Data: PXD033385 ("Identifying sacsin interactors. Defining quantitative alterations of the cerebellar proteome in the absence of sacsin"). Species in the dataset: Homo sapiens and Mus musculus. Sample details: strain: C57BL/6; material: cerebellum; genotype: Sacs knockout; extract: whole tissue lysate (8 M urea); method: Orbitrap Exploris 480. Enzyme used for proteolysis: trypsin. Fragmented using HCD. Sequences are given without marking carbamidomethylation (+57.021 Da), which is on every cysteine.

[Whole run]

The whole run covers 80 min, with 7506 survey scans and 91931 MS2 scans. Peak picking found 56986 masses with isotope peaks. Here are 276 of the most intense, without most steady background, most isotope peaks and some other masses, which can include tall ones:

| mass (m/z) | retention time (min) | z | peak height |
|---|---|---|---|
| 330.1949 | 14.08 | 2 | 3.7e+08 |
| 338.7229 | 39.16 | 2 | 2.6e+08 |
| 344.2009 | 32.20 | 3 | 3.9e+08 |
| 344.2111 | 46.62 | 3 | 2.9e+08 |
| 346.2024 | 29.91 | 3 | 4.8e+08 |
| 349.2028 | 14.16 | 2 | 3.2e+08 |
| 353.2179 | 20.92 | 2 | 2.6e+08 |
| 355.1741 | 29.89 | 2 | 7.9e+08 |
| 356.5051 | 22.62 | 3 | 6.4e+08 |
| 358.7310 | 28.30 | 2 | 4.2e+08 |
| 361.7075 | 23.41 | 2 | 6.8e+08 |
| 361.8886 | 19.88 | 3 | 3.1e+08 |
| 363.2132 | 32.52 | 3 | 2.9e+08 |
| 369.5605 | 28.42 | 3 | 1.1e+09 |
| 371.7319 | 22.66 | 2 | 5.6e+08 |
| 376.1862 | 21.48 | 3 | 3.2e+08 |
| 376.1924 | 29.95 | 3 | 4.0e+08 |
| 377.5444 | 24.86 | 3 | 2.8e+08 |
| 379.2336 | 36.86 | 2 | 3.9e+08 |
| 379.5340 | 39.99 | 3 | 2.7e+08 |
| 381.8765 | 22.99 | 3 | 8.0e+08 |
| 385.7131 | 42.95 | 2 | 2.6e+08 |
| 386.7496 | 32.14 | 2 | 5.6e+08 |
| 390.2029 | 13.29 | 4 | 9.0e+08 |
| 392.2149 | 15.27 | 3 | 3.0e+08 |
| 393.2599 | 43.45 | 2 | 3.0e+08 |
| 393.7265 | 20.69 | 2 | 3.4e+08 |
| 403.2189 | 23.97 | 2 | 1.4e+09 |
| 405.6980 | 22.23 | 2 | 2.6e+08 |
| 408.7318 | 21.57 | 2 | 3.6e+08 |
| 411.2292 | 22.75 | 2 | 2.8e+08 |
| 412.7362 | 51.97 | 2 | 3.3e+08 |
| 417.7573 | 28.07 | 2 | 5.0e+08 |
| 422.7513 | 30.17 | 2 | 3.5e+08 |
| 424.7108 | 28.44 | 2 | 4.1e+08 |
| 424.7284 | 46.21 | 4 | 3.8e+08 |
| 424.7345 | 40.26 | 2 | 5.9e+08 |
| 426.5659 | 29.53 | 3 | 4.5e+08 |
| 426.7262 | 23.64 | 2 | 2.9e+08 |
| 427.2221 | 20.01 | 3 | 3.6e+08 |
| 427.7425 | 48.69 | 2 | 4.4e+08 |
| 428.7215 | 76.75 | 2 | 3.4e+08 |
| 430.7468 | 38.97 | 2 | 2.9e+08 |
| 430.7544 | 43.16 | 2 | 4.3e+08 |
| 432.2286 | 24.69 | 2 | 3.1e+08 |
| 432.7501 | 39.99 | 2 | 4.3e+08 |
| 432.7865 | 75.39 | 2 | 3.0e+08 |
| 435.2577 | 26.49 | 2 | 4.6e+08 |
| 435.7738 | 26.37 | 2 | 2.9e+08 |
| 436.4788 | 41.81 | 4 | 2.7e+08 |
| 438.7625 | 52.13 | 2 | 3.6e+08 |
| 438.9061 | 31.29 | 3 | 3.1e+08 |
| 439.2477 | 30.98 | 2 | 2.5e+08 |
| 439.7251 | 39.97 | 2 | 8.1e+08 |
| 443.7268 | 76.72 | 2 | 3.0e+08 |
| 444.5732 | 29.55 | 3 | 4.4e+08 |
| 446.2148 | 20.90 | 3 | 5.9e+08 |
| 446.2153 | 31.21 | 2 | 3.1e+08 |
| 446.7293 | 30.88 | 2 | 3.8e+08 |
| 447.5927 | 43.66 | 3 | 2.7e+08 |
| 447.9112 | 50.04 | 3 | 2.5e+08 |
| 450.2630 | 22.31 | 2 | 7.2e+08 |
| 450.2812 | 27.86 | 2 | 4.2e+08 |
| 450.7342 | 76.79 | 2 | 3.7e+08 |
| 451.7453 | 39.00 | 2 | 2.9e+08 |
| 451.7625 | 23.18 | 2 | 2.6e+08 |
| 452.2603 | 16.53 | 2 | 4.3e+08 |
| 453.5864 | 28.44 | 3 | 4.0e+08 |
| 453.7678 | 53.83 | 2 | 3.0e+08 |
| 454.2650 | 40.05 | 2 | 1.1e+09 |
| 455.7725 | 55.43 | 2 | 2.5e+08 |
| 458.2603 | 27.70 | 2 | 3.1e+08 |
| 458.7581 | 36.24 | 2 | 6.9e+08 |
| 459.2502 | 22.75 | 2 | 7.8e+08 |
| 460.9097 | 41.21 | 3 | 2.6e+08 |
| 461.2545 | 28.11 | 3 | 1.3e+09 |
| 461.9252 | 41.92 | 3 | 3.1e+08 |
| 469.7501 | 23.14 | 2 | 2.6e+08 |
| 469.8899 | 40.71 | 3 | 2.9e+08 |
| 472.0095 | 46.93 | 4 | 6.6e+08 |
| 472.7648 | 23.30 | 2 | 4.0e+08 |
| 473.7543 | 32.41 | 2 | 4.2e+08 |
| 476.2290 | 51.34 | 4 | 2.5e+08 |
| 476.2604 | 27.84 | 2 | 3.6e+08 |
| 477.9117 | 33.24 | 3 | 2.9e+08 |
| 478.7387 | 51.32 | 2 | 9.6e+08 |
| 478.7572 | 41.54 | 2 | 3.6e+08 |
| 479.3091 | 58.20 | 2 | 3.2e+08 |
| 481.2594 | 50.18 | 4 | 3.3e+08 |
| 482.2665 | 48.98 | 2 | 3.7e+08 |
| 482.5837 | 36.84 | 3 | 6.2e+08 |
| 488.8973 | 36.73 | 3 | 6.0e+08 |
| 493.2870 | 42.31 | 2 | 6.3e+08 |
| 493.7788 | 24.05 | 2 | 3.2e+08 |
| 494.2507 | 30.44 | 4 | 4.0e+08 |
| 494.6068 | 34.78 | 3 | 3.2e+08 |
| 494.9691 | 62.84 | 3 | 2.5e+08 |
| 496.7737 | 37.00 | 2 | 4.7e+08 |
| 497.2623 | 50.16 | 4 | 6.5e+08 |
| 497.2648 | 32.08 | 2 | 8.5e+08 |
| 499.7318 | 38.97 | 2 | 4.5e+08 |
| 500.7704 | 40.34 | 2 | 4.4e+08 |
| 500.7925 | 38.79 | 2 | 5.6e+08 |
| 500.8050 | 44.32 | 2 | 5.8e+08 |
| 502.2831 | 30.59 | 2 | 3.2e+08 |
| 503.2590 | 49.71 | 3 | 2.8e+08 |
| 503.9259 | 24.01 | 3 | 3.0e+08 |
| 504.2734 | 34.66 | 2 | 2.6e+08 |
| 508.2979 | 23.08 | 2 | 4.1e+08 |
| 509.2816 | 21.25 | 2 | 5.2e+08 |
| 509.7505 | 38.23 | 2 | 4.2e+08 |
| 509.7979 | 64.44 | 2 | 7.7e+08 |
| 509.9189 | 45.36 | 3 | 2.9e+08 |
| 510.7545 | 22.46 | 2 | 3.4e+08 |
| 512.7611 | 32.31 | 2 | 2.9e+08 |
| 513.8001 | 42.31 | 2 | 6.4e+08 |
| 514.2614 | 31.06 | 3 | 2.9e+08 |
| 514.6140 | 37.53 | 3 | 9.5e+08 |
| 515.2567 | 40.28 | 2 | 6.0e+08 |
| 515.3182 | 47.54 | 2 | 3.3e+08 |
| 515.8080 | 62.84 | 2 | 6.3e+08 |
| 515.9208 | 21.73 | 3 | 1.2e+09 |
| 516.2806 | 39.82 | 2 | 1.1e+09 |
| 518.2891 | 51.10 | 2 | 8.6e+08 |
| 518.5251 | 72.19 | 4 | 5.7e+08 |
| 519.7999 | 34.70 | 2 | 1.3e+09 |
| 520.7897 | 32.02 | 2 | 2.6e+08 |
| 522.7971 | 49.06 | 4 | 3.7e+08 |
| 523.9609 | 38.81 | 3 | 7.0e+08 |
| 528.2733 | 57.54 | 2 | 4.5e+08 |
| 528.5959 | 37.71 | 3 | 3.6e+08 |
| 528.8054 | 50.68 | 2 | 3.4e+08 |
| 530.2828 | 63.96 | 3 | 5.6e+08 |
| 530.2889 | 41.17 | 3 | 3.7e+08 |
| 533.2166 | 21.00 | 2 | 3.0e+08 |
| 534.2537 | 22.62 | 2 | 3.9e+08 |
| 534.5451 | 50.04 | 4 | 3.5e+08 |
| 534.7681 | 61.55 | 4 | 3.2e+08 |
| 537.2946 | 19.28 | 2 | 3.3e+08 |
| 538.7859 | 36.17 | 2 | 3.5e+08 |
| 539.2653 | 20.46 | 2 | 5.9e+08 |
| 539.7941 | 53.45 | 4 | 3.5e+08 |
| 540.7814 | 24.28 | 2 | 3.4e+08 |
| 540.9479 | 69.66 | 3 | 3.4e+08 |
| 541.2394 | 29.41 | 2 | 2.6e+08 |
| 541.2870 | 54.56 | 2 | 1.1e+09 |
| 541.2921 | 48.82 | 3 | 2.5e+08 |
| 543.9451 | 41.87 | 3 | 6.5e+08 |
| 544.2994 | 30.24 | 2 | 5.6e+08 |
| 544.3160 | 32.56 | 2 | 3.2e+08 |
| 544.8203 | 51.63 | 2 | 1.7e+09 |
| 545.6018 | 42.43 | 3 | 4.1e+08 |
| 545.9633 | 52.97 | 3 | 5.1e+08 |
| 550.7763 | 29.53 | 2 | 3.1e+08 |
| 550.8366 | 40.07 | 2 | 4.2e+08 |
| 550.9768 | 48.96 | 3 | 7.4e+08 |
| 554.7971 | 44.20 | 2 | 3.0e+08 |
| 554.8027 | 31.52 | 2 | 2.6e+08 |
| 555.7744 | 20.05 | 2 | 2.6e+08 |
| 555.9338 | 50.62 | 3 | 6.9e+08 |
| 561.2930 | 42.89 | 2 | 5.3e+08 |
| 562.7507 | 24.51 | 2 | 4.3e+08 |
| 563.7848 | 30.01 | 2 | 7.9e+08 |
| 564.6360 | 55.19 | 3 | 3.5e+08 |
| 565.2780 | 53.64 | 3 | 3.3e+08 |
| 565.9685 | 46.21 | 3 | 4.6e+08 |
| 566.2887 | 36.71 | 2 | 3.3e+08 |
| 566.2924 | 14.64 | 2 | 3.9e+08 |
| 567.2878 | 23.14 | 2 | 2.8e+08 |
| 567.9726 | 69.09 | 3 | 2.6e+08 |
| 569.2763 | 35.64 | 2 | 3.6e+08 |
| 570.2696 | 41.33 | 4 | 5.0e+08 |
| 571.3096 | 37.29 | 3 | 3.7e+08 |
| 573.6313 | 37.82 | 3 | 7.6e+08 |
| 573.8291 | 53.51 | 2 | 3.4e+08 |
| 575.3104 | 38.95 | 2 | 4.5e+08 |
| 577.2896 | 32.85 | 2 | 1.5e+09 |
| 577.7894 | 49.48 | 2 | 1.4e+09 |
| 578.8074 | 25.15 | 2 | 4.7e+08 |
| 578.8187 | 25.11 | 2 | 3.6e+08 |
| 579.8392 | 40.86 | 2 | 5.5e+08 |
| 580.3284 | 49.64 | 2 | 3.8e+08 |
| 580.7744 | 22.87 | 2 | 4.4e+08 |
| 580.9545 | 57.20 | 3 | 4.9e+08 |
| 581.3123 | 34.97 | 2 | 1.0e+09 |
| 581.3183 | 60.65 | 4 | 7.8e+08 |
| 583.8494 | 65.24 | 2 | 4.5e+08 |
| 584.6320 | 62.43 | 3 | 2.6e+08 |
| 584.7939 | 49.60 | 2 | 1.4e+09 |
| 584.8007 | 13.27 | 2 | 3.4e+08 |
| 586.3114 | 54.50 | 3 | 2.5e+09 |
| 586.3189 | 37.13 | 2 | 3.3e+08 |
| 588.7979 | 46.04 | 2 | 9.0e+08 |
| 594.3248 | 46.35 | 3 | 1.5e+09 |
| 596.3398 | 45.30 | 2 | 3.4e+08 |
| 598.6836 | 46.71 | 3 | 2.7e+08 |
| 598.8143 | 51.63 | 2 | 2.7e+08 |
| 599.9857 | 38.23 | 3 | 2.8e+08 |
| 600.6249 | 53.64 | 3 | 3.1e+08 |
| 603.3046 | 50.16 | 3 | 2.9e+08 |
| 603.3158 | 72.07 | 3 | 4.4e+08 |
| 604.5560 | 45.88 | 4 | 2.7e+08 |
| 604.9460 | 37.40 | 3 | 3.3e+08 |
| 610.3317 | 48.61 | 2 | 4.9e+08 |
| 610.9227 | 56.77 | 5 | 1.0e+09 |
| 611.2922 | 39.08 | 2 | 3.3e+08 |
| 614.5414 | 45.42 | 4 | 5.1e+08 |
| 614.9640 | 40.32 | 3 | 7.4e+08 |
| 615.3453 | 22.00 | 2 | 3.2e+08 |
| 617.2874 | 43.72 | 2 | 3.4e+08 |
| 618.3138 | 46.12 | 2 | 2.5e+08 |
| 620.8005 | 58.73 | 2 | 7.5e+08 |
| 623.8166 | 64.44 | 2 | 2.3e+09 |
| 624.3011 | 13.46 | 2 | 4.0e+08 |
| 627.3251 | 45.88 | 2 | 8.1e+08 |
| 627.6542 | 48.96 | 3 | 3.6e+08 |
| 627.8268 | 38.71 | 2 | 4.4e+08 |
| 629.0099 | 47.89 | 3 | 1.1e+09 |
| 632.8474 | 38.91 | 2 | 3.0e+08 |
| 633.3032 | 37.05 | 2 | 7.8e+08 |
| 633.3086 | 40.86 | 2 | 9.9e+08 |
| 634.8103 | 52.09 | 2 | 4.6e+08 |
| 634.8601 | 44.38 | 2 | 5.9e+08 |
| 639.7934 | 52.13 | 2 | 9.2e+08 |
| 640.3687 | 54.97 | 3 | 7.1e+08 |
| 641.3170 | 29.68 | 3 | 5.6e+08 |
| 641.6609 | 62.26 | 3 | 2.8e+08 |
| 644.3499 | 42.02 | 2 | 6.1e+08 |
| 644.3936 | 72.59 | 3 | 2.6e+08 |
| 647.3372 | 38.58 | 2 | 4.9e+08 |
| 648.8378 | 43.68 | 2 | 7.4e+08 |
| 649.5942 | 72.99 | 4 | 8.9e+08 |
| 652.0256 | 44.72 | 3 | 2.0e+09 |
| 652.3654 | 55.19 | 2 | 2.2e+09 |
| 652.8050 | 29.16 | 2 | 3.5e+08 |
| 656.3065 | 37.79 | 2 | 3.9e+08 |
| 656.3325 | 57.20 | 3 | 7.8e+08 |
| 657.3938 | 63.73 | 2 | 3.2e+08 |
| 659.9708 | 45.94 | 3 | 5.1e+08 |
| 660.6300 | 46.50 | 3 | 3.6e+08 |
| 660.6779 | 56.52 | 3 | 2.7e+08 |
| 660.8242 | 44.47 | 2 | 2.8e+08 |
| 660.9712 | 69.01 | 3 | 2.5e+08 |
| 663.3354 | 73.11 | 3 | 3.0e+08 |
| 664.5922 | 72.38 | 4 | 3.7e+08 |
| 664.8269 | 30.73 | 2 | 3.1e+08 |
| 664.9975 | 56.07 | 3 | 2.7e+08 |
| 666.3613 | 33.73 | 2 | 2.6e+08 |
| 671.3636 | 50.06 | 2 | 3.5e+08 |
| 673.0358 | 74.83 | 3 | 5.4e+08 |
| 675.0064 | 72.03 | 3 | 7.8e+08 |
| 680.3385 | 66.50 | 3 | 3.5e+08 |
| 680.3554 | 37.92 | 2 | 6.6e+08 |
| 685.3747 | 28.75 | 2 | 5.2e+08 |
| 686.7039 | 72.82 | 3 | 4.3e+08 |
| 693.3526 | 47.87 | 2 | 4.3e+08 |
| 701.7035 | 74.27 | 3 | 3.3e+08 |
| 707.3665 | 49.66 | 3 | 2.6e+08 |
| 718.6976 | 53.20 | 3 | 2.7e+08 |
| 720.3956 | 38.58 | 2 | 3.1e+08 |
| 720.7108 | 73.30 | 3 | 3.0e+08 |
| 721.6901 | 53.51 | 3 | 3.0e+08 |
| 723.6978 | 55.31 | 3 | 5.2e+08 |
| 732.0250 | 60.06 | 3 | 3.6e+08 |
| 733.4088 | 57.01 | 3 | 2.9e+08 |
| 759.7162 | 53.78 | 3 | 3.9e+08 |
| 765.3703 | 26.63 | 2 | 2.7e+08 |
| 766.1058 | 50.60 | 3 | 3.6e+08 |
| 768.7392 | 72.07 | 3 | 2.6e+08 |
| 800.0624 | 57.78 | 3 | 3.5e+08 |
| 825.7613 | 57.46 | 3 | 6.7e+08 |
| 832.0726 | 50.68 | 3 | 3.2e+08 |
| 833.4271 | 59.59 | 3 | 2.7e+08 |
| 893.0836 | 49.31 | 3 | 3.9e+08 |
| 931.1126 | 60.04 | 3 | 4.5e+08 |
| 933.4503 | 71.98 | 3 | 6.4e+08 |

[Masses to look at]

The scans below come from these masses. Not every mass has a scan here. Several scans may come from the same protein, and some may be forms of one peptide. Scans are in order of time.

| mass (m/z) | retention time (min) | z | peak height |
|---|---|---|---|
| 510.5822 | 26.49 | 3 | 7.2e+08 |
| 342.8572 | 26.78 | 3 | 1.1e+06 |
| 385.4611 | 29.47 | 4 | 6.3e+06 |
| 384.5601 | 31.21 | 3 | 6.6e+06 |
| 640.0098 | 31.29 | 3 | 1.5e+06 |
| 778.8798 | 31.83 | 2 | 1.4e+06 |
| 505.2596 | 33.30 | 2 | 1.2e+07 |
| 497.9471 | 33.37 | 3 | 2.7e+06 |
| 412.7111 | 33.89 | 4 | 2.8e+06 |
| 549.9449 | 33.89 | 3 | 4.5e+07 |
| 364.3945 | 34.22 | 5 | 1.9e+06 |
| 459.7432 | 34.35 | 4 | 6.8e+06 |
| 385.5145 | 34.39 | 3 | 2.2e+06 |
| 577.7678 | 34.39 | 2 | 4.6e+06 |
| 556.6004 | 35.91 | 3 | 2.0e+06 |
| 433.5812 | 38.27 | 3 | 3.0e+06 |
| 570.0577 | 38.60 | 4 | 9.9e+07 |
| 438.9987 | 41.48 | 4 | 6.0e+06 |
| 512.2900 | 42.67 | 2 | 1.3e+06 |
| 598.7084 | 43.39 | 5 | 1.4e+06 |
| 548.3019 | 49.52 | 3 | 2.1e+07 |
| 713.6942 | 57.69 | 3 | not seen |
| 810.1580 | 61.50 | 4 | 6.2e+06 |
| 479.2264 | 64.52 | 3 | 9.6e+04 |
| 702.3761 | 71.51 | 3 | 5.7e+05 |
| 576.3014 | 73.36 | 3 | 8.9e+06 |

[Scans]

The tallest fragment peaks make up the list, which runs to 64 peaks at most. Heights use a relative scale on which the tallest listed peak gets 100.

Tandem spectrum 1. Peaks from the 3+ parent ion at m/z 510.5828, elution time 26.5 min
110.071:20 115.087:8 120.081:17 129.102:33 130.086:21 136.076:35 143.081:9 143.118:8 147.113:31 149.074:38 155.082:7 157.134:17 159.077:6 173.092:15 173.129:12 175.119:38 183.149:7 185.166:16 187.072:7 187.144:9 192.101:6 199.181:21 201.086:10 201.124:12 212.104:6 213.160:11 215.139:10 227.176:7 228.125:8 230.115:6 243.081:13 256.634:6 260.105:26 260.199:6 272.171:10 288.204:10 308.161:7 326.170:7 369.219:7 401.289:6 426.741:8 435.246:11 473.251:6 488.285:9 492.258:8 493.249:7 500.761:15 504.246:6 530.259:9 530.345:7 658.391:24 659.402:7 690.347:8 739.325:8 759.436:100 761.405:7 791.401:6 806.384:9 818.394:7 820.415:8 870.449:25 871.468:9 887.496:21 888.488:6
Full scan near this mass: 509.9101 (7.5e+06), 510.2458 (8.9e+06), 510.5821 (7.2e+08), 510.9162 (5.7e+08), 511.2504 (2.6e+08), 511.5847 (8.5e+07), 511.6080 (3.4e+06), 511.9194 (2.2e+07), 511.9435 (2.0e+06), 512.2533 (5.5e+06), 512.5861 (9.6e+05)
Candidates: not identified

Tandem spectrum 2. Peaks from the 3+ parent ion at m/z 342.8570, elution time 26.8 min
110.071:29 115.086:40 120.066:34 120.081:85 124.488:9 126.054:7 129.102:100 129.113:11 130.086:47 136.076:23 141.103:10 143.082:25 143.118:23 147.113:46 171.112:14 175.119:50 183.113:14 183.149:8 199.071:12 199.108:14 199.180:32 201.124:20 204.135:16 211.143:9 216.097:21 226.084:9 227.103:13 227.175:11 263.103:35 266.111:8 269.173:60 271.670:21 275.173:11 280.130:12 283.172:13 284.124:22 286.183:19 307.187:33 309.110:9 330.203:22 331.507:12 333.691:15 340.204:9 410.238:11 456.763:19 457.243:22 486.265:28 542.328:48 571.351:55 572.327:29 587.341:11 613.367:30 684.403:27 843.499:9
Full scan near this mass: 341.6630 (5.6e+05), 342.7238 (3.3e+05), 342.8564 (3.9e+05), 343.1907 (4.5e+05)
Candidates: {"NEVAALT(-h2o)AAGK": "85%"}
Peak identities: 129.102 [y1-H2O], 130.086 [y1-NH3], 147.113 [y1], 204.135 [y2], 216.097 [a2], 226.084 [b2-H2O], 271.670 [y6++], 275.173 [y3], 307.187 [y7++], 456.763 [y10++], 542.328 [y6], 613.367 [y7], 684.403 [y8]

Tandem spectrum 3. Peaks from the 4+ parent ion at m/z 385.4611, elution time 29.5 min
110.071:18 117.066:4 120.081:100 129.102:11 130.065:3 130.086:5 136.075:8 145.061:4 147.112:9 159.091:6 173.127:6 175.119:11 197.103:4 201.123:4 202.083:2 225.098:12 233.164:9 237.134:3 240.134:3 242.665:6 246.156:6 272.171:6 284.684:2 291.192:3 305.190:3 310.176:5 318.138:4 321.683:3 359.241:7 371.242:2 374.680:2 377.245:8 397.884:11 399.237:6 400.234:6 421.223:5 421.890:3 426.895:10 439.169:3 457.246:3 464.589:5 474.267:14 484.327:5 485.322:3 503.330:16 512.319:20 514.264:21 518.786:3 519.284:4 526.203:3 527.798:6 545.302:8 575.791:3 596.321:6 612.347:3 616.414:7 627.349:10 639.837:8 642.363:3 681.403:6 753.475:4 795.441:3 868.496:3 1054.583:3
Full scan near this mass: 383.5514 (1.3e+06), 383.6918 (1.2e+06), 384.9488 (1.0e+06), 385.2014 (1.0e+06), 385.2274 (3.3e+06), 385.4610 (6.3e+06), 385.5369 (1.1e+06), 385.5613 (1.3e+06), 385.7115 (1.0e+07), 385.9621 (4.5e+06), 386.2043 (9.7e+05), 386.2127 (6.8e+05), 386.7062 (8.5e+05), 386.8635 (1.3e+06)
Candidates: {"FLSHWDHITRVK": "99%"}
Peak identities: 110.071 [imm(H)], 120.081 [imm(F)], 129.102 [y1-H2O], 130.086 [y1-NH3], 147.112 [y1], 159.091 [imm(W)], 173.127 [LS-CO internal], 197.103 [SH-CO internal], 201.123 [LS internal], 225.098 [SH internal], 233.164 [a2], 371.242 [ITR internal], 377.245 [y6++], 397.884 [y9+++], 426.895 [y10+++], 439.169 [HWD internal], 464.589 [y11+++], 485.322 [y4-H2O], 503.330 [y4], 518.786 [y8-H2O++], 519.284 [y8-NH3++], 526.203 [SHWD internal], 527.798 [y8++], 596.321 [y9++], 616.414 [y5], 639.837 [y10++], 753.475 [y6], 868.496 [y7], 1054.583 [y8]

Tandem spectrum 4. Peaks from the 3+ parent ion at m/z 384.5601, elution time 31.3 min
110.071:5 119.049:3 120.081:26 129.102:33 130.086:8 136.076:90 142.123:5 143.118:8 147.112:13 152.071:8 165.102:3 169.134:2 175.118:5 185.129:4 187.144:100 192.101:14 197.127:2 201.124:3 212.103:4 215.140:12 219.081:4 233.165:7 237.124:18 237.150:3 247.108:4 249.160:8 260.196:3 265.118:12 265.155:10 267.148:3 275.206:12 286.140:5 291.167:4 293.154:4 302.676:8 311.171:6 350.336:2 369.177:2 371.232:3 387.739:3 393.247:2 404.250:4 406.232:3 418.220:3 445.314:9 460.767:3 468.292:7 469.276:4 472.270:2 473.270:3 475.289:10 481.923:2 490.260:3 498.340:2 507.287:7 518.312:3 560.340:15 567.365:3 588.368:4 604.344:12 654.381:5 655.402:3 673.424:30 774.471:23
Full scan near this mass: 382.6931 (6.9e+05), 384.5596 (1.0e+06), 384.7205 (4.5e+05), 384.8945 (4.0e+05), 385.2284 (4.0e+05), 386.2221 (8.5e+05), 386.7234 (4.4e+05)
Candidates: {"TIYTIDGLKK": "99%"}
Peak identities: 129.102 [y1-H2O], 130.086 [y1-NH3], 136.076 [imm(Y)], 147.112 [y1], 187.144 [a2], 197.127 [b2-H2O], 215.140 [b2], 237.124 [YT-CO internal], 247.108 [YT-H2O internal], 265.118 [YT internal], 275.206 [y2], 286.140 [IDG internal], 387.739 [y7++], 445.314 [y4], 469.276 [y8++], 560.340 [y5], 673.424 [y6], 774.471 [y7]

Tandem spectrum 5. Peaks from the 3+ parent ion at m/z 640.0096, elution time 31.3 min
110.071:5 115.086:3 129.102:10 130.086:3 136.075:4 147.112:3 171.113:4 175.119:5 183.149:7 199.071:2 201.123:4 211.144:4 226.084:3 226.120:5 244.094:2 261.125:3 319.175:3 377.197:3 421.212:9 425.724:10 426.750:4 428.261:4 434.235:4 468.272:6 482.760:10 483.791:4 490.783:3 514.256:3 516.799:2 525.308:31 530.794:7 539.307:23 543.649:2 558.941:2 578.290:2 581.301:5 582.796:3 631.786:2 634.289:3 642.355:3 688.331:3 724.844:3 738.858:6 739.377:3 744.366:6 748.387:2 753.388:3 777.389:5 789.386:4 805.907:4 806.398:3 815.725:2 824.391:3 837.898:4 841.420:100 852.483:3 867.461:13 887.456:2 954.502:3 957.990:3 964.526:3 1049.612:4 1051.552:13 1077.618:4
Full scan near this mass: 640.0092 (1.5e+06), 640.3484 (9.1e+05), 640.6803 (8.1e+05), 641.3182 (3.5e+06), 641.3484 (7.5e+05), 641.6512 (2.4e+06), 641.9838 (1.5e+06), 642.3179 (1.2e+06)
Candidates: {"IDREKPQPIPYVYGSR": "99%"}
Peak identities: 136.075 [imm(Y)], 175.119 [y1], 183.149 [PI-CO internal], 201.123 [a2], 211.144 [PI internal], 226.120 [PQ internal], 261.125 [PY internal], 319.175 [y3], 421.212 [y7++], 425.724 [b7-NH3++], 434.235 [b7++], 482.760 [b8++], 514.256 [b4], 530.794 [b9-NH3++], 539.307 [b9++], 581.301 [y5], 642.355 [b5], 744.366 [y6], 824.391 [y7-NH3], 841.420 [y7], 867.461 [b7], 954.502 [y8], 964.526 [b8], 1049.612 [a9], 1051.552 [y9], 1077.618 [b9]

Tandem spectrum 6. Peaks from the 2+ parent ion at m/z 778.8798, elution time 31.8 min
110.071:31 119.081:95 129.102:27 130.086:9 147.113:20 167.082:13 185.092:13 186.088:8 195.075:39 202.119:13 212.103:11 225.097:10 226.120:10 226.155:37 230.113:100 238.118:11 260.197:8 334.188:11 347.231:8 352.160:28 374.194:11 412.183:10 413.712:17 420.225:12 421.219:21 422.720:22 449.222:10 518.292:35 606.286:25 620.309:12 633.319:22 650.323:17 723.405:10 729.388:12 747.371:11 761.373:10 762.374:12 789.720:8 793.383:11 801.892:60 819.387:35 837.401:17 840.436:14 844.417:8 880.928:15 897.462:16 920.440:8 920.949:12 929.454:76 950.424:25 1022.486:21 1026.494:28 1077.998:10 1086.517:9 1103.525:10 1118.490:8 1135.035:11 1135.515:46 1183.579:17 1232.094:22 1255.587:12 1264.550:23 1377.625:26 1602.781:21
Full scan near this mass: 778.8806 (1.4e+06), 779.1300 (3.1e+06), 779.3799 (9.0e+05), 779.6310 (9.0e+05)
Candidates: unidentified

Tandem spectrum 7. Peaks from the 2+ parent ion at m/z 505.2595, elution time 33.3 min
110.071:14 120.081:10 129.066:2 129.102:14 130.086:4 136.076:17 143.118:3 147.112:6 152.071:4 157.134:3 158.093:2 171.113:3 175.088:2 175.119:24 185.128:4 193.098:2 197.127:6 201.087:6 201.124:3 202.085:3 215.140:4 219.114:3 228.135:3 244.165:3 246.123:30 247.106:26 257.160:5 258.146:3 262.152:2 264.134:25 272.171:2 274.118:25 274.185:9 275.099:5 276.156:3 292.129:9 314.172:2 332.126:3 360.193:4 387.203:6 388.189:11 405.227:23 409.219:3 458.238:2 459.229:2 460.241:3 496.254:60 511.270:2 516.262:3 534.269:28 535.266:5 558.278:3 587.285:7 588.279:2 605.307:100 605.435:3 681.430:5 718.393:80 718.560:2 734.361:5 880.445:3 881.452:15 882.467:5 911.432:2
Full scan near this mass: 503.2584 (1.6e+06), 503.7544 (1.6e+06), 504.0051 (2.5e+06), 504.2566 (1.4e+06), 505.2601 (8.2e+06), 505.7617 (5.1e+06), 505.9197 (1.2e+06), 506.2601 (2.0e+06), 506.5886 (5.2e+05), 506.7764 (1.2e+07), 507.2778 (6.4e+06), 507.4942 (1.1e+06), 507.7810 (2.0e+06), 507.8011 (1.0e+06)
Candidates: {"QYIAEMVR": "99%"}
Peak identities: 136.076 [imm(Y)], 157.134 [IA-CO internal], 158.093 [y1-NH3], 175.119 [y1], 185.128 [IA internal], 201.087 [AE internal], 257.160 [y2-NH3], 264.134 [a2], 274.118 [b2-H2O], 274.185 [y2], 275.099 [b2-NH3], 292.129 [b2], 314.172 [IAE internal], 332.126 [AEM internal], 387.203 [b3-H2O], 388.189 [b3-NH3], 405.227 [y3], 458.238 [b4-H2O], 496.254 [precursor-H2O++], 516.262 [y4-H2O], 534.269 [y4], 587.285 [b5-H2O], 588.279 [y5-NH3], 605.307 [y5], 718.393 [y6], 881.452 [y7]

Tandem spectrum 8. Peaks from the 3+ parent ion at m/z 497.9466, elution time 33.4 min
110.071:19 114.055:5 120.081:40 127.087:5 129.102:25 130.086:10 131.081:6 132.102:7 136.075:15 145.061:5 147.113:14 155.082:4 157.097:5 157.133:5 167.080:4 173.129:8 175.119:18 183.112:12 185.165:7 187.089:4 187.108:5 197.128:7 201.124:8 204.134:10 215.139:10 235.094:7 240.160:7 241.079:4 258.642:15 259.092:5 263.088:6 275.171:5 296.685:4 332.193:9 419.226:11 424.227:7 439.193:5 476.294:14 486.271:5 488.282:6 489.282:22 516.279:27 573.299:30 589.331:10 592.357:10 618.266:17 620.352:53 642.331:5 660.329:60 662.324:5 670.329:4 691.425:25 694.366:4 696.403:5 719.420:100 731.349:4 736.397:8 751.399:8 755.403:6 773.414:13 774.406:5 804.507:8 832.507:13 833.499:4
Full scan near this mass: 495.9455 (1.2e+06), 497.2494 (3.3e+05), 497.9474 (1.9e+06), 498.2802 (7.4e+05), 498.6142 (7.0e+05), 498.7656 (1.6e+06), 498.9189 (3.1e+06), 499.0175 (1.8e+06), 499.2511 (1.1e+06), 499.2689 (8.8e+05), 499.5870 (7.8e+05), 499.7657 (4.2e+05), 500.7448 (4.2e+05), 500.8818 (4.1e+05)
Candidates: {"(ac)-AGPRPVVLSGPSGAGK": "99%"}
Peak identities: 114.055 [b1], 127.087 [GP-CO internal], 129.102 [y1-H2O], 130.086 [y1-NH3], 145.061 [SG internal], 147.113 [y1], 155.082 [GP internal], 173.129 [LS-CO internal], 183.112 [LS-H2O internal], 187.108 [y2-NH3], 197.128 [PV internal], 201.124 [LS internal], 204.134 [y2], 258.642 [y6++], 275.171 [y3], 332.193 [y4], 419.226 [y5], 424.227 [b4], 516.279 [y6], 573.299 [y7], 592.357 [a6], 620.352 [b6], 660.329 [y8], 691.425 [a7], 719.420 [b7], 755.403 [y9-H2O], 773.414 [y9], 804.507 [a8], 832.507 [b8]

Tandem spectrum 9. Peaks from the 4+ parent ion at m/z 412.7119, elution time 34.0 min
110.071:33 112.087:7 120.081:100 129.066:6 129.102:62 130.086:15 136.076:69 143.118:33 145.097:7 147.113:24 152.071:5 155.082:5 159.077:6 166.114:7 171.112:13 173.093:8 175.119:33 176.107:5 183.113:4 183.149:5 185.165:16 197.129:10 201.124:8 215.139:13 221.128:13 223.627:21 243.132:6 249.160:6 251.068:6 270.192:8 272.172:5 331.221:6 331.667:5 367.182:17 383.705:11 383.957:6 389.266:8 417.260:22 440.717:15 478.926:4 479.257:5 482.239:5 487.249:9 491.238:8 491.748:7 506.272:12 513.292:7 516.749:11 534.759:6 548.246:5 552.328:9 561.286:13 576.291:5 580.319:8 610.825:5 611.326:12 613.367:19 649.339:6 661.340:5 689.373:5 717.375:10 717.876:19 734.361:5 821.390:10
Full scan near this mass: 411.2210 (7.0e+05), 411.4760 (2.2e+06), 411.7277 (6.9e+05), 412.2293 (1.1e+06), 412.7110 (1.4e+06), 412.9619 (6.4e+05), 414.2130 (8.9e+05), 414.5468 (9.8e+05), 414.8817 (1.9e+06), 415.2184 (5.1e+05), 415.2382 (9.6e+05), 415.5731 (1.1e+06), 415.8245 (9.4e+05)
Candidates: {"RLFYSTFATDDRR": "99%"}
Peak identities: 112.087 [imm(R-NH3)], 120.081 [imm(F)], 136.076 [imm(Y)], 145.097 [AT-CO internal], 155.082 [AT-H2O internal], 166.114 [y2++], 173.093 [AT internal], 175.119 [y1], 223.627 [y3++], 270.192 [b2], 331.221 [y2], 331.667 [y5++], 367.182 [y6++], 389.266 [a3], 417.260 [b3], 440.717 [y7++], 482.239 [y8-H2O++], 491.238 [y8++], 534.759 [y9++], 552.328 [a4], 580.319 [b4], 649.339 [b5-H2O]

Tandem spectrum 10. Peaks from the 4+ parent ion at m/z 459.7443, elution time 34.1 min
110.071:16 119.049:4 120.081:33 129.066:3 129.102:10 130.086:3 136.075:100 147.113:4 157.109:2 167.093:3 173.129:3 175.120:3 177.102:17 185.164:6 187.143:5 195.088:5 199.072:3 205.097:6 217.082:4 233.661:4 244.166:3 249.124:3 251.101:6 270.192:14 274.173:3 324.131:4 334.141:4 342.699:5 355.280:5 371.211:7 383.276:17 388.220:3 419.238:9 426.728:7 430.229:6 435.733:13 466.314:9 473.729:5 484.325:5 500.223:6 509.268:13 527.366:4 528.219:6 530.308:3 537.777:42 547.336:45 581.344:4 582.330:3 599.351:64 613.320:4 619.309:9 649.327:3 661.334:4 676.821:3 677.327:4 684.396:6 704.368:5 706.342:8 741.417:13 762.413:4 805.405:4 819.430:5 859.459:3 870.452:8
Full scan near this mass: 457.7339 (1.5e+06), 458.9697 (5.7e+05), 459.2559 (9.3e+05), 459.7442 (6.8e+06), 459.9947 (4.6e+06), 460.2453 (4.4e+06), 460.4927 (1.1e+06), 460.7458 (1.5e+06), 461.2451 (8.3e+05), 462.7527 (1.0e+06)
Candidates: {"RILTDYGFEGHPFRK": "99%"}
Peak identities: 110.071 [imm(H)], 120.081 [imm(F)], 129.102 [y1-H2O], 130.086 [y1-NH3], 136.075 [imm(Y)], 147.113 [y1], 167.093 [GH-CO internal], 177.102 [GF-CO internal], 195.088 [GH internal], 199.072 [TD-H2O internal], 205.097 [GF internal], 217.082 [TD internal], 233.661 [b4-H2O++], 270.192 [b2], 274.173 [y4++], 324.131 [EGH internal], 334.141 [GFE internal], 342.699 [y5++], 355.280 [a3], 371.211 [y6++], 383.276 [b3], 426.728 [y7-H2O++], 435.733 [y7++], 466.314 [b4-H2O], 484.325 [b4], 509.268 [y8++], 530.308 [y4-NH3], 537.777 [y9++], 547.336 [y4], 581.344 [b5-H2O], 582.330 [b5-NH3], 599.351 [b5], 619.309 [y10++], 676.821 [y11++], 677.327 [y11++ 13C], 684.396 [y5], 741.417 [y6], 762.413 [b6], 819.430 [b7], 870.452 [y7]

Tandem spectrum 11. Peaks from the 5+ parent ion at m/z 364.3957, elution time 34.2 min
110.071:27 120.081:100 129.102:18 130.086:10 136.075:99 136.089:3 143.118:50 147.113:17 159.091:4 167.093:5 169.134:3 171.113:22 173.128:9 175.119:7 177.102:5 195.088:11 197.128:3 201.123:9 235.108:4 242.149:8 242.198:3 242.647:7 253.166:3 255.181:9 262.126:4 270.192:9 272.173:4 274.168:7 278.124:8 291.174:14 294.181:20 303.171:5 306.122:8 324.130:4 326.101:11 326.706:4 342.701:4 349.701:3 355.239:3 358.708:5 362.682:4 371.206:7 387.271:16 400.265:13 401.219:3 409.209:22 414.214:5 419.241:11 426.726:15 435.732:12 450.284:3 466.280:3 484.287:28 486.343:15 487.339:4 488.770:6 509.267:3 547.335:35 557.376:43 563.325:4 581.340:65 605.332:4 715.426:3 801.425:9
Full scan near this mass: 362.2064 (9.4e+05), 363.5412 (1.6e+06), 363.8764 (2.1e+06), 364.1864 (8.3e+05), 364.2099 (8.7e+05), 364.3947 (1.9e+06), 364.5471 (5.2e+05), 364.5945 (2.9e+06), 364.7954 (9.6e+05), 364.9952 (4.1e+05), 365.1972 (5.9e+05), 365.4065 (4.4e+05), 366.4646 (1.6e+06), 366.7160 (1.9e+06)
Relative to scan 10, this peptide measures about 18.01 Da lighter. The peaks in common include that scan's b2, y1, y4, y4++, y5++, y7++ and y8++. Shifted by that mass: that scan's b5 to 581.340, b7 to 801.425.
Candidates: {"RILT(-h2o)DYGFEGHPFRK": "65%", "RILTD(-h2o)YGFEGHPFRK": "25%"}
Positional isomers that this scan does not fully resolve.
Peak identities for the first candidate: 110.071 [imm(H)], 120.081 [imm(F)], 129.102 [y1-H2O], 130.086 [y1-NH3], 136.075 [imm(Y)], 147.113 [y1], 167.093 [GH-CO internal], 169.134 [LT(-h2o)-CO internal], 195.088 [GH internal], 197.128 [LT(-h2o) internal], 242.198 [a2], 253.166 [b2-NH3], 270.192 [b2], 274.168 [y4++], 291.174 [b5++], 306.122 [EGH-H2O internal], 324.130 [EGH internal], 342.701 [y5++], 401.219 [b7++], 426.726 [y7-H2O++], 435.732 [y7++], 450.284 [y3], 509.267 [y8++], 547.335 [y4], 563.325 [b5-H2O], 581.340 [b5], 801.425 [b7]

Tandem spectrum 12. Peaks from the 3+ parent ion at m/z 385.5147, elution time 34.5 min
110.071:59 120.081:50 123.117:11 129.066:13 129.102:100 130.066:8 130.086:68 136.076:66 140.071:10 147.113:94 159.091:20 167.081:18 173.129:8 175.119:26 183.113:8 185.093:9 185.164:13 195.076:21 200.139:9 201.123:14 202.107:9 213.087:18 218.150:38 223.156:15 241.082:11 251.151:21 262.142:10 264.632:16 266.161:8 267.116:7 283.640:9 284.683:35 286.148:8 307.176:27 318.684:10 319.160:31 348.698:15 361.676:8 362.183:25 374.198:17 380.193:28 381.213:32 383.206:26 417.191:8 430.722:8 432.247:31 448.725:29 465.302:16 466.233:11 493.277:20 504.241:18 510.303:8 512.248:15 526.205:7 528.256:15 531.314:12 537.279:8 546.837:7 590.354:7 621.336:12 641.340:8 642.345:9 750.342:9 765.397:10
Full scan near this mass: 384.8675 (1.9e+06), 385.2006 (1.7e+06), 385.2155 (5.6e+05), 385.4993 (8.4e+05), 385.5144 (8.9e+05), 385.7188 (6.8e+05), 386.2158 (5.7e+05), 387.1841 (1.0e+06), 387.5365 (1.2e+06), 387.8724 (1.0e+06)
Candidates: {"EEMERFWK": "99%"}
Peak identities: 120.081 [imm(F)], 129.102 [y1-H2O], 130.086 [y1-NH3], 147.113 [y1], 159.091 [imm(W)], 241.082 [b2-H2O], 318.684 [y4++], 374.198 [y5-H2O++], 383.206 [y5++], 417.191 [MER internal], 448.725 [y6++], 504.241 [y7-H2O++], 765.397 [y5]
Probably mixed in: HIEIQVLGDK [z=3] - 251.151 [b2], 262.142 [y2], 319.160 [y3], 380.193 [b3], 432.247 [y4], 493.277 [b4], 531.314 [y5], 621.336 [b5]

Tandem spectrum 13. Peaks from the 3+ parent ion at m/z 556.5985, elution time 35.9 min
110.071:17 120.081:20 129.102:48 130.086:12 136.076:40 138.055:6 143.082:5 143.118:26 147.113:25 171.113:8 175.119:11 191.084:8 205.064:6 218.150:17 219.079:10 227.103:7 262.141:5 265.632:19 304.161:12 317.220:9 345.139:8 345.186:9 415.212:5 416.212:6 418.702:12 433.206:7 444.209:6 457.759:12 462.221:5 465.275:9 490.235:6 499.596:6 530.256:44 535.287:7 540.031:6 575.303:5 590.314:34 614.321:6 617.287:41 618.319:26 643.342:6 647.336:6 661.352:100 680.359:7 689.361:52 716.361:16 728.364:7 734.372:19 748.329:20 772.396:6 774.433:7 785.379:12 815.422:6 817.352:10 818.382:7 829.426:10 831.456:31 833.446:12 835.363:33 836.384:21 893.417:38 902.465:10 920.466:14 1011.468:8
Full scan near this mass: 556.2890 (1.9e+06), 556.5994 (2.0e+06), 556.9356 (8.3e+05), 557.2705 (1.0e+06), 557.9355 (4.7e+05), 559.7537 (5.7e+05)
Candidates: {"KFLEESVSMSPEER": "90%"}
Peak identities: 120.081 [imm(F)], 175.119 [y1], 265.632 [y4++], 304.161 [y2], 433.206 [y3], 530.256 [y4], 617.287 [y5], 647.336 [b5], 716.361 [b6-H2O], 734.372 [b6], 748.329 [y6], 815.422 [b7-H2O], 817.352 [y7-H2O], 833.446 [b7], 835.363 [y7], 902.465 [b8-H2O], 920.466 [b8]

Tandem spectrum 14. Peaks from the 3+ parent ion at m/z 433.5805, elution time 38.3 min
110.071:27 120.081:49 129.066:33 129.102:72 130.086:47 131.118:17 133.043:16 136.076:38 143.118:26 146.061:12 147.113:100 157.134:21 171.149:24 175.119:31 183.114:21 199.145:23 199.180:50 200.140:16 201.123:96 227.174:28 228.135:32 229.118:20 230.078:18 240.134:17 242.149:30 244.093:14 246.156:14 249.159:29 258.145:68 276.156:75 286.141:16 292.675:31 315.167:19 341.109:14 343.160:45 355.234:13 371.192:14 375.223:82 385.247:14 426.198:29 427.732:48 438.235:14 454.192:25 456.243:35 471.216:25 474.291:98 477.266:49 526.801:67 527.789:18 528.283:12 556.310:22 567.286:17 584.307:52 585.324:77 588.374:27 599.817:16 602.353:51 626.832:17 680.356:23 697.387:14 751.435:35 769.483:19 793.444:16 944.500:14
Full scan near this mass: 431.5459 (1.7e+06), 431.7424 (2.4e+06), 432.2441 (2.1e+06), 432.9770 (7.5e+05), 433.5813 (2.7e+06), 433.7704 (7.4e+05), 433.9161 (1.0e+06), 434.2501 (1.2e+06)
Candidates: {"ILQDGGLQVVEK": "99%"}
Peak identities: 129.102 [y1-H2O], 130.086 [y1-NH3], 147.113 [y1], 171.149 [VV-CO internal], 199.145 [VV internal], 199.180 [a2], 200.140 [QV-CO internal], 201.123 [VE-CO internal], 227.174 [b2], 228.135 [QV internal], 229.118 [VE internal], 230.078 [DGG internal], 242.149 [LQ internal], 244.093 [QD internal], 258.145 [y2-H2O], 276.156 [y2], 292.675 [y5-H2O++], 343.160 [DGGL internal], 355.234 [b3], 375.223 [y3], 456.243 [QVVE internal], 474.291 [y4], 556.310 [a6], 584.307 [b6], 585.324 [y5-NH3], 602.353 [y5], 680.356 [b7-NH3], 697.387 [b7], 944.500 [y9]

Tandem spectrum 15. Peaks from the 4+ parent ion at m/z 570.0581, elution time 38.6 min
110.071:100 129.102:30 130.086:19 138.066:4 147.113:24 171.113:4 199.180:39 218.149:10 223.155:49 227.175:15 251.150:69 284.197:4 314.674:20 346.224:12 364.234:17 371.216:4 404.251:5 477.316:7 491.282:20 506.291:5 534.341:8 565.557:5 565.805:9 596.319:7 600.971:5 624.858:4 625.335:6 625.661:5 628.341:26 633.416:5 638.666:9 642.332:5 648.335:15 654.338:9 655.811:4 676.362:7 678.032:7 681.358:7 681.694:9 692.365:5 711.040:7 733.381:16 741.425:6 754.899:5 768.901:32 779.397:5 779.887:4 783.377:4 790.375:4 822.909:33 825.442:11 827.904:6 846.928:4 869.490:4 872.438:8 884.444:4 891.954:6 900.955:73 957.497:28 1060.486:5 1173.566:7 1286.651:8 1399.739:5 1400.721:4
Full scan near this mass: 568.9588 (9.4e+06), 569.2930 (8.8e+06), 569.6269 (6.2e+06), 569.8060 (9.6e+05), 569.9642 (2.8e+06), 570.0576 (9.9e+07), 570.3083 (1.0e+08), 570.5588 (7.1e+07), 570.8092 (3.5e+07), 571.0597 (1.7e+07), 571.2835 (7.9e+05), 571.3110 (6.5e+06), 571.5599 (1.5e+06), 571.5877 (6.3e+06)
Candidates: {"HLIIGVSSDRGLCGAIHSSVAK": "99%"}
Peak identities: 110.071 [imm(H)], 129.102 [y1-H2O], 130.086 [y1-NH3], 147.113 [y1], 171.113 [IG internal], 199.180 [LI-CO internal], 218.149 [y2], 223.155 [a2], 227.175 [LI internal], 251.150 [b2], 284.197 [IIG internal], 314.674 [y6++], 346.224 [b3-H2O], 364.234 [b3], 371.216 [y7++], 404.251 [y4], 477.316 [b4], 491.282 [y5], 534.341 [b5], 565.557 [precursor-H2O++++], 565.805 [precursor-NH3++++], 596.319 [b17+++], 600.971 [y18+++], 624.858 [b12++], 628.341 [y6], 638.666 [y19+++], 654.338 [b19+++], 676.362 [y20+++], 711.040 [b21+++], 733.381 [b14++], 741.425 [y7], 768.901 [b15++], 779.397 [y15++], 822.909 [y16++], 825.442 [b16++], 869.490 [y9], 872.438 [y17++], 891.954 [y18-H2O++], 900.955 [y18++], 957.497 [y19++]

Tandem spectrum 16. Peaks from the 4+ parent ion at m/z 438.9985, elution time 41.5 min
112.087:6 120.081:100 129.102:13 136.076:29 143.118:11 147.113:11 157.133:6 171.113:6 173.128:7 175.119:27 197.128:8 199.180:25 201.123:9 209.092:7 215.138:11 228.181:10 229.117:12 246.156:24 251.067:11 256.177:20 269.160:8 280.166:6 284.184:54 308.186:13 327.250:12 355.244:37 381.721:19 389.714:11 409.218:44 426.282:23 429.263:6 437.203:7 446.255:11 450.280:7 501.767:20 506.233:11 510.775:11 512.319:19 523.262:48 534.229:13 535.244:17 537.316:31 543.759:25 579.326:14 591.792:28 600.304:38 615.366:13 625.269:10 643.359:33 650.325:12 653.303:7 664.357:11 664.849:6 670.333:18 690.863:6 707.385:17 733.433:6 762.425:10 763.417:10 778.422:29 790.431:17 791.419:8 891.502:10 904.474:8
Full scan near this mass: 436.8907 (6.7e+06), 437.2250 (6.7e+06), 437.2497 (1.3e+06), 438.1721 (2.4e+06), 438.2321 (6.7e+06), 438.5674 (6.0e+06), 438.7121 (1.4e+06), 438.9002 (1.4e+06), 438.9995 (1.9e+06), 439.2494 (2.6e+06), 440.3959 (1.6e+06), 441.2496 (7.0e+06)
Candidates: {"RVVAE(-h2o)PVELAQEFRK": "90%"}
Peak identities: 112.087 [imm(R-NH3)], 120.081 [b2-NH3++], 129.102 [y1-H2O], 143.118 [VA-CO internal], 147.113 [y1], 171.113 [VA internal], 197.128 [PV internal], 201.123 [VE-CO internal], 209.092 [E(-h2o)P internal], 228.181 [a2], 229.117 [VE internal], 256.177 [b2], 269.160 [b5++], 327.250 [a3], 355.244 [b3], 389.714 [y6++], 426.282 [b4], 437.203 [E(-h2o)PVE internal], 446.255 [y7++], 450.280 [y3], 501.767 [y8-H2O++], 510.775 [y8++], 537.316 [b5], 579.326 [y4], 664.357 [y11++], 690.863 [y12-H2O++], 707.385 [y5], 733.433 [b7], 778.422 [y6], 790.431 [y14-NH3++], 891.502 [y7]

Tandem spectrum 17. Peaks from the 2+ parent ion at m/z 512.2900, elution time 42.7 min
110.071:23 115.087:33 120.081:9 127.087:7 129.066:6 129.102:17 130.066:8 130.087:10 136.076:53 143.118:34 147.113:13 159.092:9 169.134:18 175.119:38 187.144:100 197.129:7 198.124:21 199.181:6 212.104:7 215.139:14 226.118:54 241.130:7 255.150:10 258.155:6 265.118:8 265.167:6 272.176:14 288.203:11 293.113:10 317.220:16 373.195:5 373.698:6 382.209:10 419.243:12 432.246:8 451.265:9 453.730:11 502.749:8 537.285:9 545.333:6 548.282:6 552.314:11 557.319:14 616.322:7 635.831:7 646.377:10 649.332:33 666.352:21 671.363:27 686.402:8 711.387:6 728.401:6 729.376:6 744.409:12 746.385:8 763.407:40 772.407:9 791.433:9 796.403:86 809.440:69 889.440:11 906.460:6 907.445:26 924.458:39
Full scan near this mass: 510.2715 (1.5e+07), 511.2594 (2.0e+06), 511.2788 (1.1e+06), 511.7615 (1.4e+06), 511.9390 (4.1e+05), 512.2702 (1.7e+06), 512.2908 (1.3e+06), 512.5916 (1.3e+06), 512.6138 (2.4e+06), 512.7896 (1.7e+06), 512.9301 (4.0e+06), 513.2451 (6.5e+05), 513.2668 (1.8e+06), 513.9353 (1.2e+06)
Relative to scan 4, the neutral mass is about 128.09 Da lighter. The peaks in common include scan 4's b2 and y1. Moved by the same mass: scan 4's y4 to 317.220 (y3 here), y5 to 432.246 (y4 here), y6 to 545.333 (y5 here), y7 to 646.377 (y6 here).
Candidates: {"TIYTIDGLK": "99%"}
Peak identities: 129.102 [y1-H2O], 130.087 [y1-NH3], 136.076 [imm(Y)], 147.113 [y1], 187.144 [a2], 197.129 [b2-H2O], 215.139 [b2], 317.220 [y3], 432.246 [y4], 545.333 [y5], 646.377 [y6], 791.433 [y7-H2O], 809.440 [y7]
Probably mixed in: TRWLNTPNTYLR [z=3] - 175.119 [y1], 258.155 [b2], 288.203 [y2], 451.265 [y3], 552.314 [y4], 557.319 [b4], 671.363 [b5], 763.407 [y6], 772.407 [b6]

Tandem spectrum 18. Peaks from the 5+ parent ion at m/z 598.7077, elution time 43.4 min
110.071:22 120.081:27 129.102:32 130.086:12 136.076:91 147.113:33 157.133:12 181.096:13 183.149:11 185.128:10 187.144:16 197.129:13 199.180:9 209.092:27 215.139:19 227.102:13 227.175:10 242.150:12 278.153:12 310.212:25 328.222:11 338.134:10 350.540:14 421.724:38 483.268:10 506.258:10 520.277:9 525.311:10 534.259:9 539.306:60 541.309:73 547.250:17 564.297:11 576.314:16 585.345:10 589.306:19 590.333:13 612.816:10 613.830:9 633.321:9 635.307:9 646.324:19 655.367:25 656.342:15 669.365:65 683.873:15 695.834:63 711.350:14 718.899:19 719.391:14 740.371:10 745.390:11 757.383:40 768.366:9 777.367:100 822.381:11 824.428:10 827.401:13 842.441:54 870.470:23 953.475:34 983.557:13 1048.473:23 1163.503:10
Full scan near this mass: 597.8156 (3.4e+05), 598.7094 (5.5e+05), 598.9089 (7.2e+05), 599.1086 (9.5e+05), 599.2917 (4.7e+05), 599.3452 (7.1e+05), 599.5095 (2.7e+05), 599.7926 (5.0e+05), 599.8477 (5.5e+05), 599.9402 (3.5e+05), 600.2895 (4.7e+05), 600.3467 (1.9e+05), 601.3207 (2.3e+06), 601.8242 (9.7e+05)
Candidates: {"IDREKPQPIPYVYGSRGPTEADELMK": "90%"}
Peak identities: 129.102 [y1-H2O], 130.086 [y1-NH3], 136.076 [imm(Y)], 147.113 [y1], 278.153 [y2], 520.277 [y4], 539.306 [b9++], 635.307 [y5], 669.365 [b11++], 695.834 [y13++], 718.899 [b12++], 768.366 [y14-H2O++], 777.367 [y14++]
Probably mixed in: LTLLTDPPTAR [z=2] - 215.139 [b2], 328.222 [b3], 541.309 [y5], 757.383 [y7], 870.470 [y8], 983.557 [y9]

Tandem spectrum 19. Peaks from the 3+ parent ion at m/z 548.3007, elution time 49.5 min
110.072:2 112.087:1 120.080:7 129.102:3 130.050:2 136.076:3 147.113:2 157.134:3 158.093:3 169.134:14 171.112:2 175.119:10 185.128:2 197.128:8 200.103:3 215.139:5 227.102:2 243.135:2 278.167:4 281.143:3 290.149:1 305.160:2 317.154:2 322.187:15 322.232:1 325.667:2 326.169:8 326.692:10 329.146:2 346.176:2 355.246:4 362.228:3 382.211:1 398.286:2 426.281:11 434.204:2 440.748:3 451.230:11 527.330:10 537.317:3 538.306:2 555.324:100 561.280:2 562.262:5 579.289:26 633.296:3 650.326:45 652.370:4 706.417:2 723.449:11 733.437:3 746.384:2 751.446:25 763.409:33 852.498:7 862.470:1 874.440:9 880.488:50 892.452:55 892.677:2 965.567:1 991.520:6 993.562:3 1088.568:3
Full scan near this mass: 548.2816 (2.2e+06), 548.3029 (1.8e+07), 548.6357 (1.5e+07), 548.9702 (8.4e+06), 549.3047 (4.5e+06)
Candidates: {"RVVAEPVELAQEFR": "99%"}
Peak identities: 112.087 [imm(R-NH3)], 120.080 [b2-NH3++], 157.134 [LA-CO internal], 158.093 [y1-NH3], 169.134 [PV-CO internal], 171.112 [VA internal], 175.119 [y1], 185.128 [LA internal], 197.128 [PV internal], 200.103 [AQ internal], 215.139 [EL-CO internal], 227.102 [EP internal], 243.135 [EL internal], 278.167 [b5++], 281.143 [y4-H2O++], 290.149 [y4++], 305.160 [y2-NH3], 317.154 [y5-NH3++], 322.187 [y2], 325.667 [y5++], 326.169 [EPV internal], 326.692 [b6++], 329.146 [AQE internal], 355.246 [b3], 382.211 [y6++], 398.286 [a4], 426.281 [b4], 434.204 [y3-NH3], 440.748 [b8++], 451.230 [y3], 527.330 [a5], 537.317 [b5-H2O], 555.324 [b5], 561.280 [y4-H2O], 562.262 [y4-NH3], 579.289 [y4], 633.296 [y5-NH3], 650.326 [y5], 723.449 [a7], 733.437 [b7-H2O], 746.384 [y6-NH3], 751.446 [b7], 763.409 [y6], 852.498 [a8], 862.470 [b8-H2O], 874.440 [y7-H2O], 880.488 [b8], 892.452 [y7], 991.520 [y8], 1088.568 [y9]

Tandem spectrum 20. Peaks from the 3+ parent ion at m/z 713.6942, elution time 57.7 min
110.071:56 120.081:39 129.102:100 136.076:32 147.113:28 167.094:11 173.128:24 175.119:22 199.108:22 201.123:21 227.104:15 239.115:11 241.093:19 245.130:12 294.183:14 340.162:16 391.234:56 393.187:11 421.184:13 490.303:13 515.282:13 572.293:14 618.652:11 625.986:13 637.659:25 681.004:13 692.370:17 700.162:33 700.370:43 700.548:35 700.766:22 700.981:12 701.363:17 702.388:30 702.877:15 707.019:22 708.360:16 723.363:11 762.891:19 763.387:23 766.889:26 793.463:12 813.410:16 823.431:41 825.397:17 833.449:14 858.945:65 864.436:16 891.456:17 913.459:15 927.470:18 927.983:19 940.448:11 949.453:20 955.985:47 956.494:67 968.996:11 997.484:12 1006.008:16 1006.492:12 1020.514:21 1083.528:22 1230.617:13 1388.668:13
Candidates: {"KLGTDVHGTFSYLDDVPFK": "99%"}
Peak identities: 110.071 [imm(H)], 120.081 [imm(F)], 129.102 [y1-H2O], 136.076 [imm(Y)], 147.113 [y1], 294.183 [y2], 391.234 [y3], 490.303 [y4], 515.282 [b5], 572.293 [b11++], 701.363 [b13-H2O++], 825.397 [b15++], 833.449 [y7], 891.456 [b9-H2O], 940.448 [y17-H2O++], 949.453 [y17++], 997.484 [y18-NH3++], 1006.008 [y18++], 1083.528 [y9], 1230.617 [y10], 1388.668 [y12]

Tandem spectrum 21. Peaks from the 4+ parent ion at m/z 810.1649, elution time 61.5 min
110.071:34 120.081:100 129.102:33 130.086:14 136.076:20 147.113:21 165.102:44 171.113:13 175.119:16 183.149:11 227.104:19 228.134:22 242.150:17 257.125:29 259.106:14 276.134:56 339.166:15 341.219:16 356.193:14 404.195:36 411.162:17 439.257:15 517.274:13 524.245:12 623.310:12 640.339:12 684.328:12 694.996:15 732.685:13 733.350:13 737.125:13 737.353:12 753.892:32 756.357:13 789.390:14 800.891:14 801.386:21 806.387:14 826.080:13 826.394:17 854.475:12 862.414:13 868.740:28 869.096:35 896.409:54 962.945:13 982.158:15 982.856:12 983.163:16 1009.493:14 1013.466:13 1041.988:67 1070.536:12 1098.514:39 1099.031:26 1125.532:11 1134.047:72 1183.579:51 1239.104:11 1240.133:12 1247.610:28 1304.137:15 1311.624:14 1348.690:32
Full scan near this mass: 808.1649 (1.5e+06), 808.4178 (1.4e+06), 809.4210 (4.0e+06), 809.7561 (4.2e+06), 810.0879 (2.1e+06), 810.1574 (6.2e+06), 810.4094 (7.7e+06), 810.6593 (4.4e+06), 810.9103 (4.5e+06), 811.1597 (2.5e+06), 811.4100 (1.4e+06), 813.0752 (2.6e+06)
Candidates: {"FQQLVQQVALGTMAHCQNLTDRLSTYSK": "90%"}
Peak identities: 110.071 [imm(H)], 120.081 [imm(F)], 129.102 [y1-H2O], 130.086 [y1-NH3], 136.076 [imm(Y)], 147.113 [y1], 171.113 [VA internal], 228.134 [VQ internal], 242.150 [QL internal], 257.125 [QQ internal], 259.106 [b2-NH3], 276.134 [b2], 341.219 [QLV internal], 356.193 [VQQ internal], 404.195 [b3], 517.274 [b4], 640.339 [y11-H2O++], 694.996 [y18+++], 732.685 [y19+++], 756.357 [y20+++], 789.390 [y21+++], 854.475 [y7], 962.945 [y16++], 1013.466 [y17++], 1041.988 [y18++], 1070.536 [y9], 1098.514 [y19++], 1125.532 [y20-NH3++], 1134.047 [y20++], 1183.579 [y21++], 1239.104 [y22-NH3++], 1247.610 [y22++], 1311.624 [y23++]

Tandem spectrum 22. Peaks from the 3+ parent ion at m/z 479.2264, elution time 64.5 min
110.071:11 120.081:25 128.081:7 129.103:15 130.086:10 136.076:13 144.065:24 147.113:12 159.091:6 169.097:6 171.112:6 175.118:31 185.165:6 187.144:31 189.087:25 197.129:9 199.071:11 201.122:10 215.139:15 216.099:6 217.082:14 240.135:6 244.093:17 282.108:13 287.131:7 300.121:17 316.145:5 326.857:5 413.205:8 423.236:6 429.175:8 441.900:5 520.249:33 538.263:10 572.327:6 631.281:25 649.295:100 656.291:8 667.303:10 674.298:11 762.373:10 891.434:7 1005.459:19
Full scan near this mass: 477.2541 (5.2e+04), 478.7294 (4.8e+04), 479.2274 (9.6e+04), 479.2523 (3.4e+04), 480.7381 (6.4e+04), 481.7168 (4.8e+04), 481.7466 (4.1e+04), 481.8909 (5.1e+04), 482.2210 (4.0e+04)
Candidates: no confident match

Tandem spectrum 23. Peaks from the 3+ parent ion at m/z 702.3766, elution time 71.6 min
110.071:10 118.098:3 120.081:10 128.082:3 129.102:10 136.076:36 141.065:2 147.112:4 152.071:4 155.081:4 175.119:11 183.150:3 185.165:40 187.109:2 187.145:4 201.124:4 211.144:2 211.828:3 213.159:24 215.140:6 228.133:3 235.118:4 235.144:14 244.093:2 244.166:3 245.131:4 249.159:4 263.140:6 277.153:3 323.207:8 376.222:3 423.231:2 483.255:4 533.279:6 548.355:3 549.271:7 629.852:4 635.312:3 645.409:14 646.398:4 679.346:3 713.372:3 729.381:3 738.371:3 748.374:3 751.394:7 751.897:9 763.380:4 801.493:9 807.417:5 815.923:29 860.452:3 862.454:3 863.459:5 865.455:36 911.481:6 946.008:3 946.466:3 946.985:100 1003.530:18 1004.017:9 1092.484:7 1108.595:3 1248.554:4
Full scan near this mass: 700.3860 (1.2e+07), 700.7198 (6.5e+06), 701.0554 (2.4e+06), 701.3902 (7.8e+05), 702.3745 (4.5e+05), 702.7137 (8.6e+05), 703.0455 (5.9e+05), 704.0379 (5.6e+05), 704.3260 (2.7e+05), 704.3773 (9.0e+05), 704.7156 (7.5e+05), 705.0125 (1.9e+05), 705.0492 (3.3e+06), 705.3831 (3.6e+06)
Candidates: {"VLYVENERWDGVPFILR": "99%"}
Peak identities: 120.081 [imm(F)], 136.076 [imm(Y)], 175.119 [y1], 185.165 [a2], 213.159 [b2], 235.144 [YV-CO internal], 244.093 [EN internal], 245.131 [PF internal], 249.159 [LY-CO internal], 263.140 [YV internal], 277.153 [LY internal], 323.207 [y5++], 376.222 [b3], 548.355 [y4], 629.852 [y10++], 645.409 [y5], 751.394 [y12++], 751.897 [y12++ 13C], 801.493 [y7], 815.923 [y13++], 865.455 [y14++], 946.985 [y15++], 1003.530 [b8]

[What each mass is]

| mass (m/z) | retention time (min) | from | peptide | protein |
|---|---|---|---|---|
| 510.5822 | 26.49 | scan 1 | not assigned | - |
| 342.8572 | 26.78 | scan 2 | NEVAALT(-h2o)AAGK | Atp5f1c |
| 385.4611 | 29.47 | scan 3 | FLSHWDHITRVK | Echs1 |
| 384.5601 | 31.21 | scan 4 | TIYTIDGLKK | Dclk1 |
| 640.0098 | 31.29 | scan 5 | IDREKPQPIPYVYGSR | G6pdx |
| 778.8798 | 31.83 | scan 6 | not assigned | - |
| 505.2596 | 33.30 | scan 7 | QYIAEMVR | Atp6v1f |
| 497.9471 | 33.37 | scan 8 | (ac)-AGPRPVVLSGPSGAGK | Guk1 |
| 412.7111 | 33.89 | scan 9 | RLFYSTFATDDRR | Echs1 |
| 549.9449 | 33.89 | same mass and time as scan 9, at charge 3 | RLFYSTFATDDRR | Echs1 |
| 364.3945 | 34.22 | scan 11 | RILT(-h2o)DYGFEGHPFRK (site uncertain) | Ndufs3 |
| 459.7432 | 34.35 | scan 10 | RILTDYGFEGHPFRK | Ndufs3 |
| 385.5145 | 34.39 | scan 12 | EEMERFWK | Sdhc |
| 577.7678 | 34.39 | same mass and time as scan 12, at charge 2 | EEMERFWK | Sdhc |
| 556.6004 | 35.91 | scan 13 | KFLEESVSMSPEER | Uchl3 (or a close relative) |
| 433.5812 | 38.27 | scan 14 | ILQDGGLQVVEK | Phgdh |
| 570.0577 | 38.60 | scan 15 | HLIIGVSSDRGLCGAIHSSVAK | Atp5f1c |
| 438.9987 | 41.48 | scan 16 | RVVAE(-h2o)PVELAQEFRK | Ndufs3 |
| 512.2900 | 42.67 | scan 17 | TIYTIDGLK | Dclk1 |
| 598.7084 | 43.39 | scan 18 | IDREKPQPIPYVYGSRGPTEADELMK | G6pdx |
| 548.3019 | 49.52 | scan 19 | RVVAEPVELAQEFR | Ndufs3 |
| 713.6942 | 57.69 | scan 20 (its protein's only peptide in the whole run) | KLGTDVHGTFSYLDDVPFK | Ubap1 (rests on one peptide) |
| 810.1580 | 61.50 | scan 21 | FQQLVQQVALGTMAHCQNLTDRLSTYSK | Tsfm |
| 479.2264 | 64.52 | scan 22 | not assigned | - |
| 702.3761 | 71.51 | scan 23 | VLYVENERWDGVPFILR | G6pdx (or a close relative) |
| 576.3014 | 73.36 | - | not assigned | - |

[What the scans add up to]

- Scans 2 and 15: 2 peptides of ATP synthase F(1) complex subunit gamma, mitochondrial (Atp5f1c, Q91VR2). These scans cover residues 91-112 and 116-126 of its 298 residues.
- Scans 3 and 9: 2 peptides of Enoyl-CoA hydratase, mitochondrial (Echs1, Q8BH95). These scans cover residues 116-127 and 261-273 of its 290 residues.
- Scans 4 and 17: 2 peptides of Serine/threonine-protein kinase DCLK1 (Dclk1, Q9JLM8). These scans cover residues 107-116 of its 756 residues.
- Scans 5, 18 and 23: 3 peptides of Glucose-6-phosphate 1-dehydrogenase X (G6pdx, Q00612). These scans cover residues 341-357 and 472-497 of its 515 residues. 1 of the peptides could also come from a close relative.
- Scans 10, 11, 16 and 19: 3 peptides of NADH dehydrogenase [ubiquinone] iron-sulfur protein 3, mitochondrial (Ndufs3, Q9DCT2). These scans cover residues 185-199 and 217-231 of its 263 residues.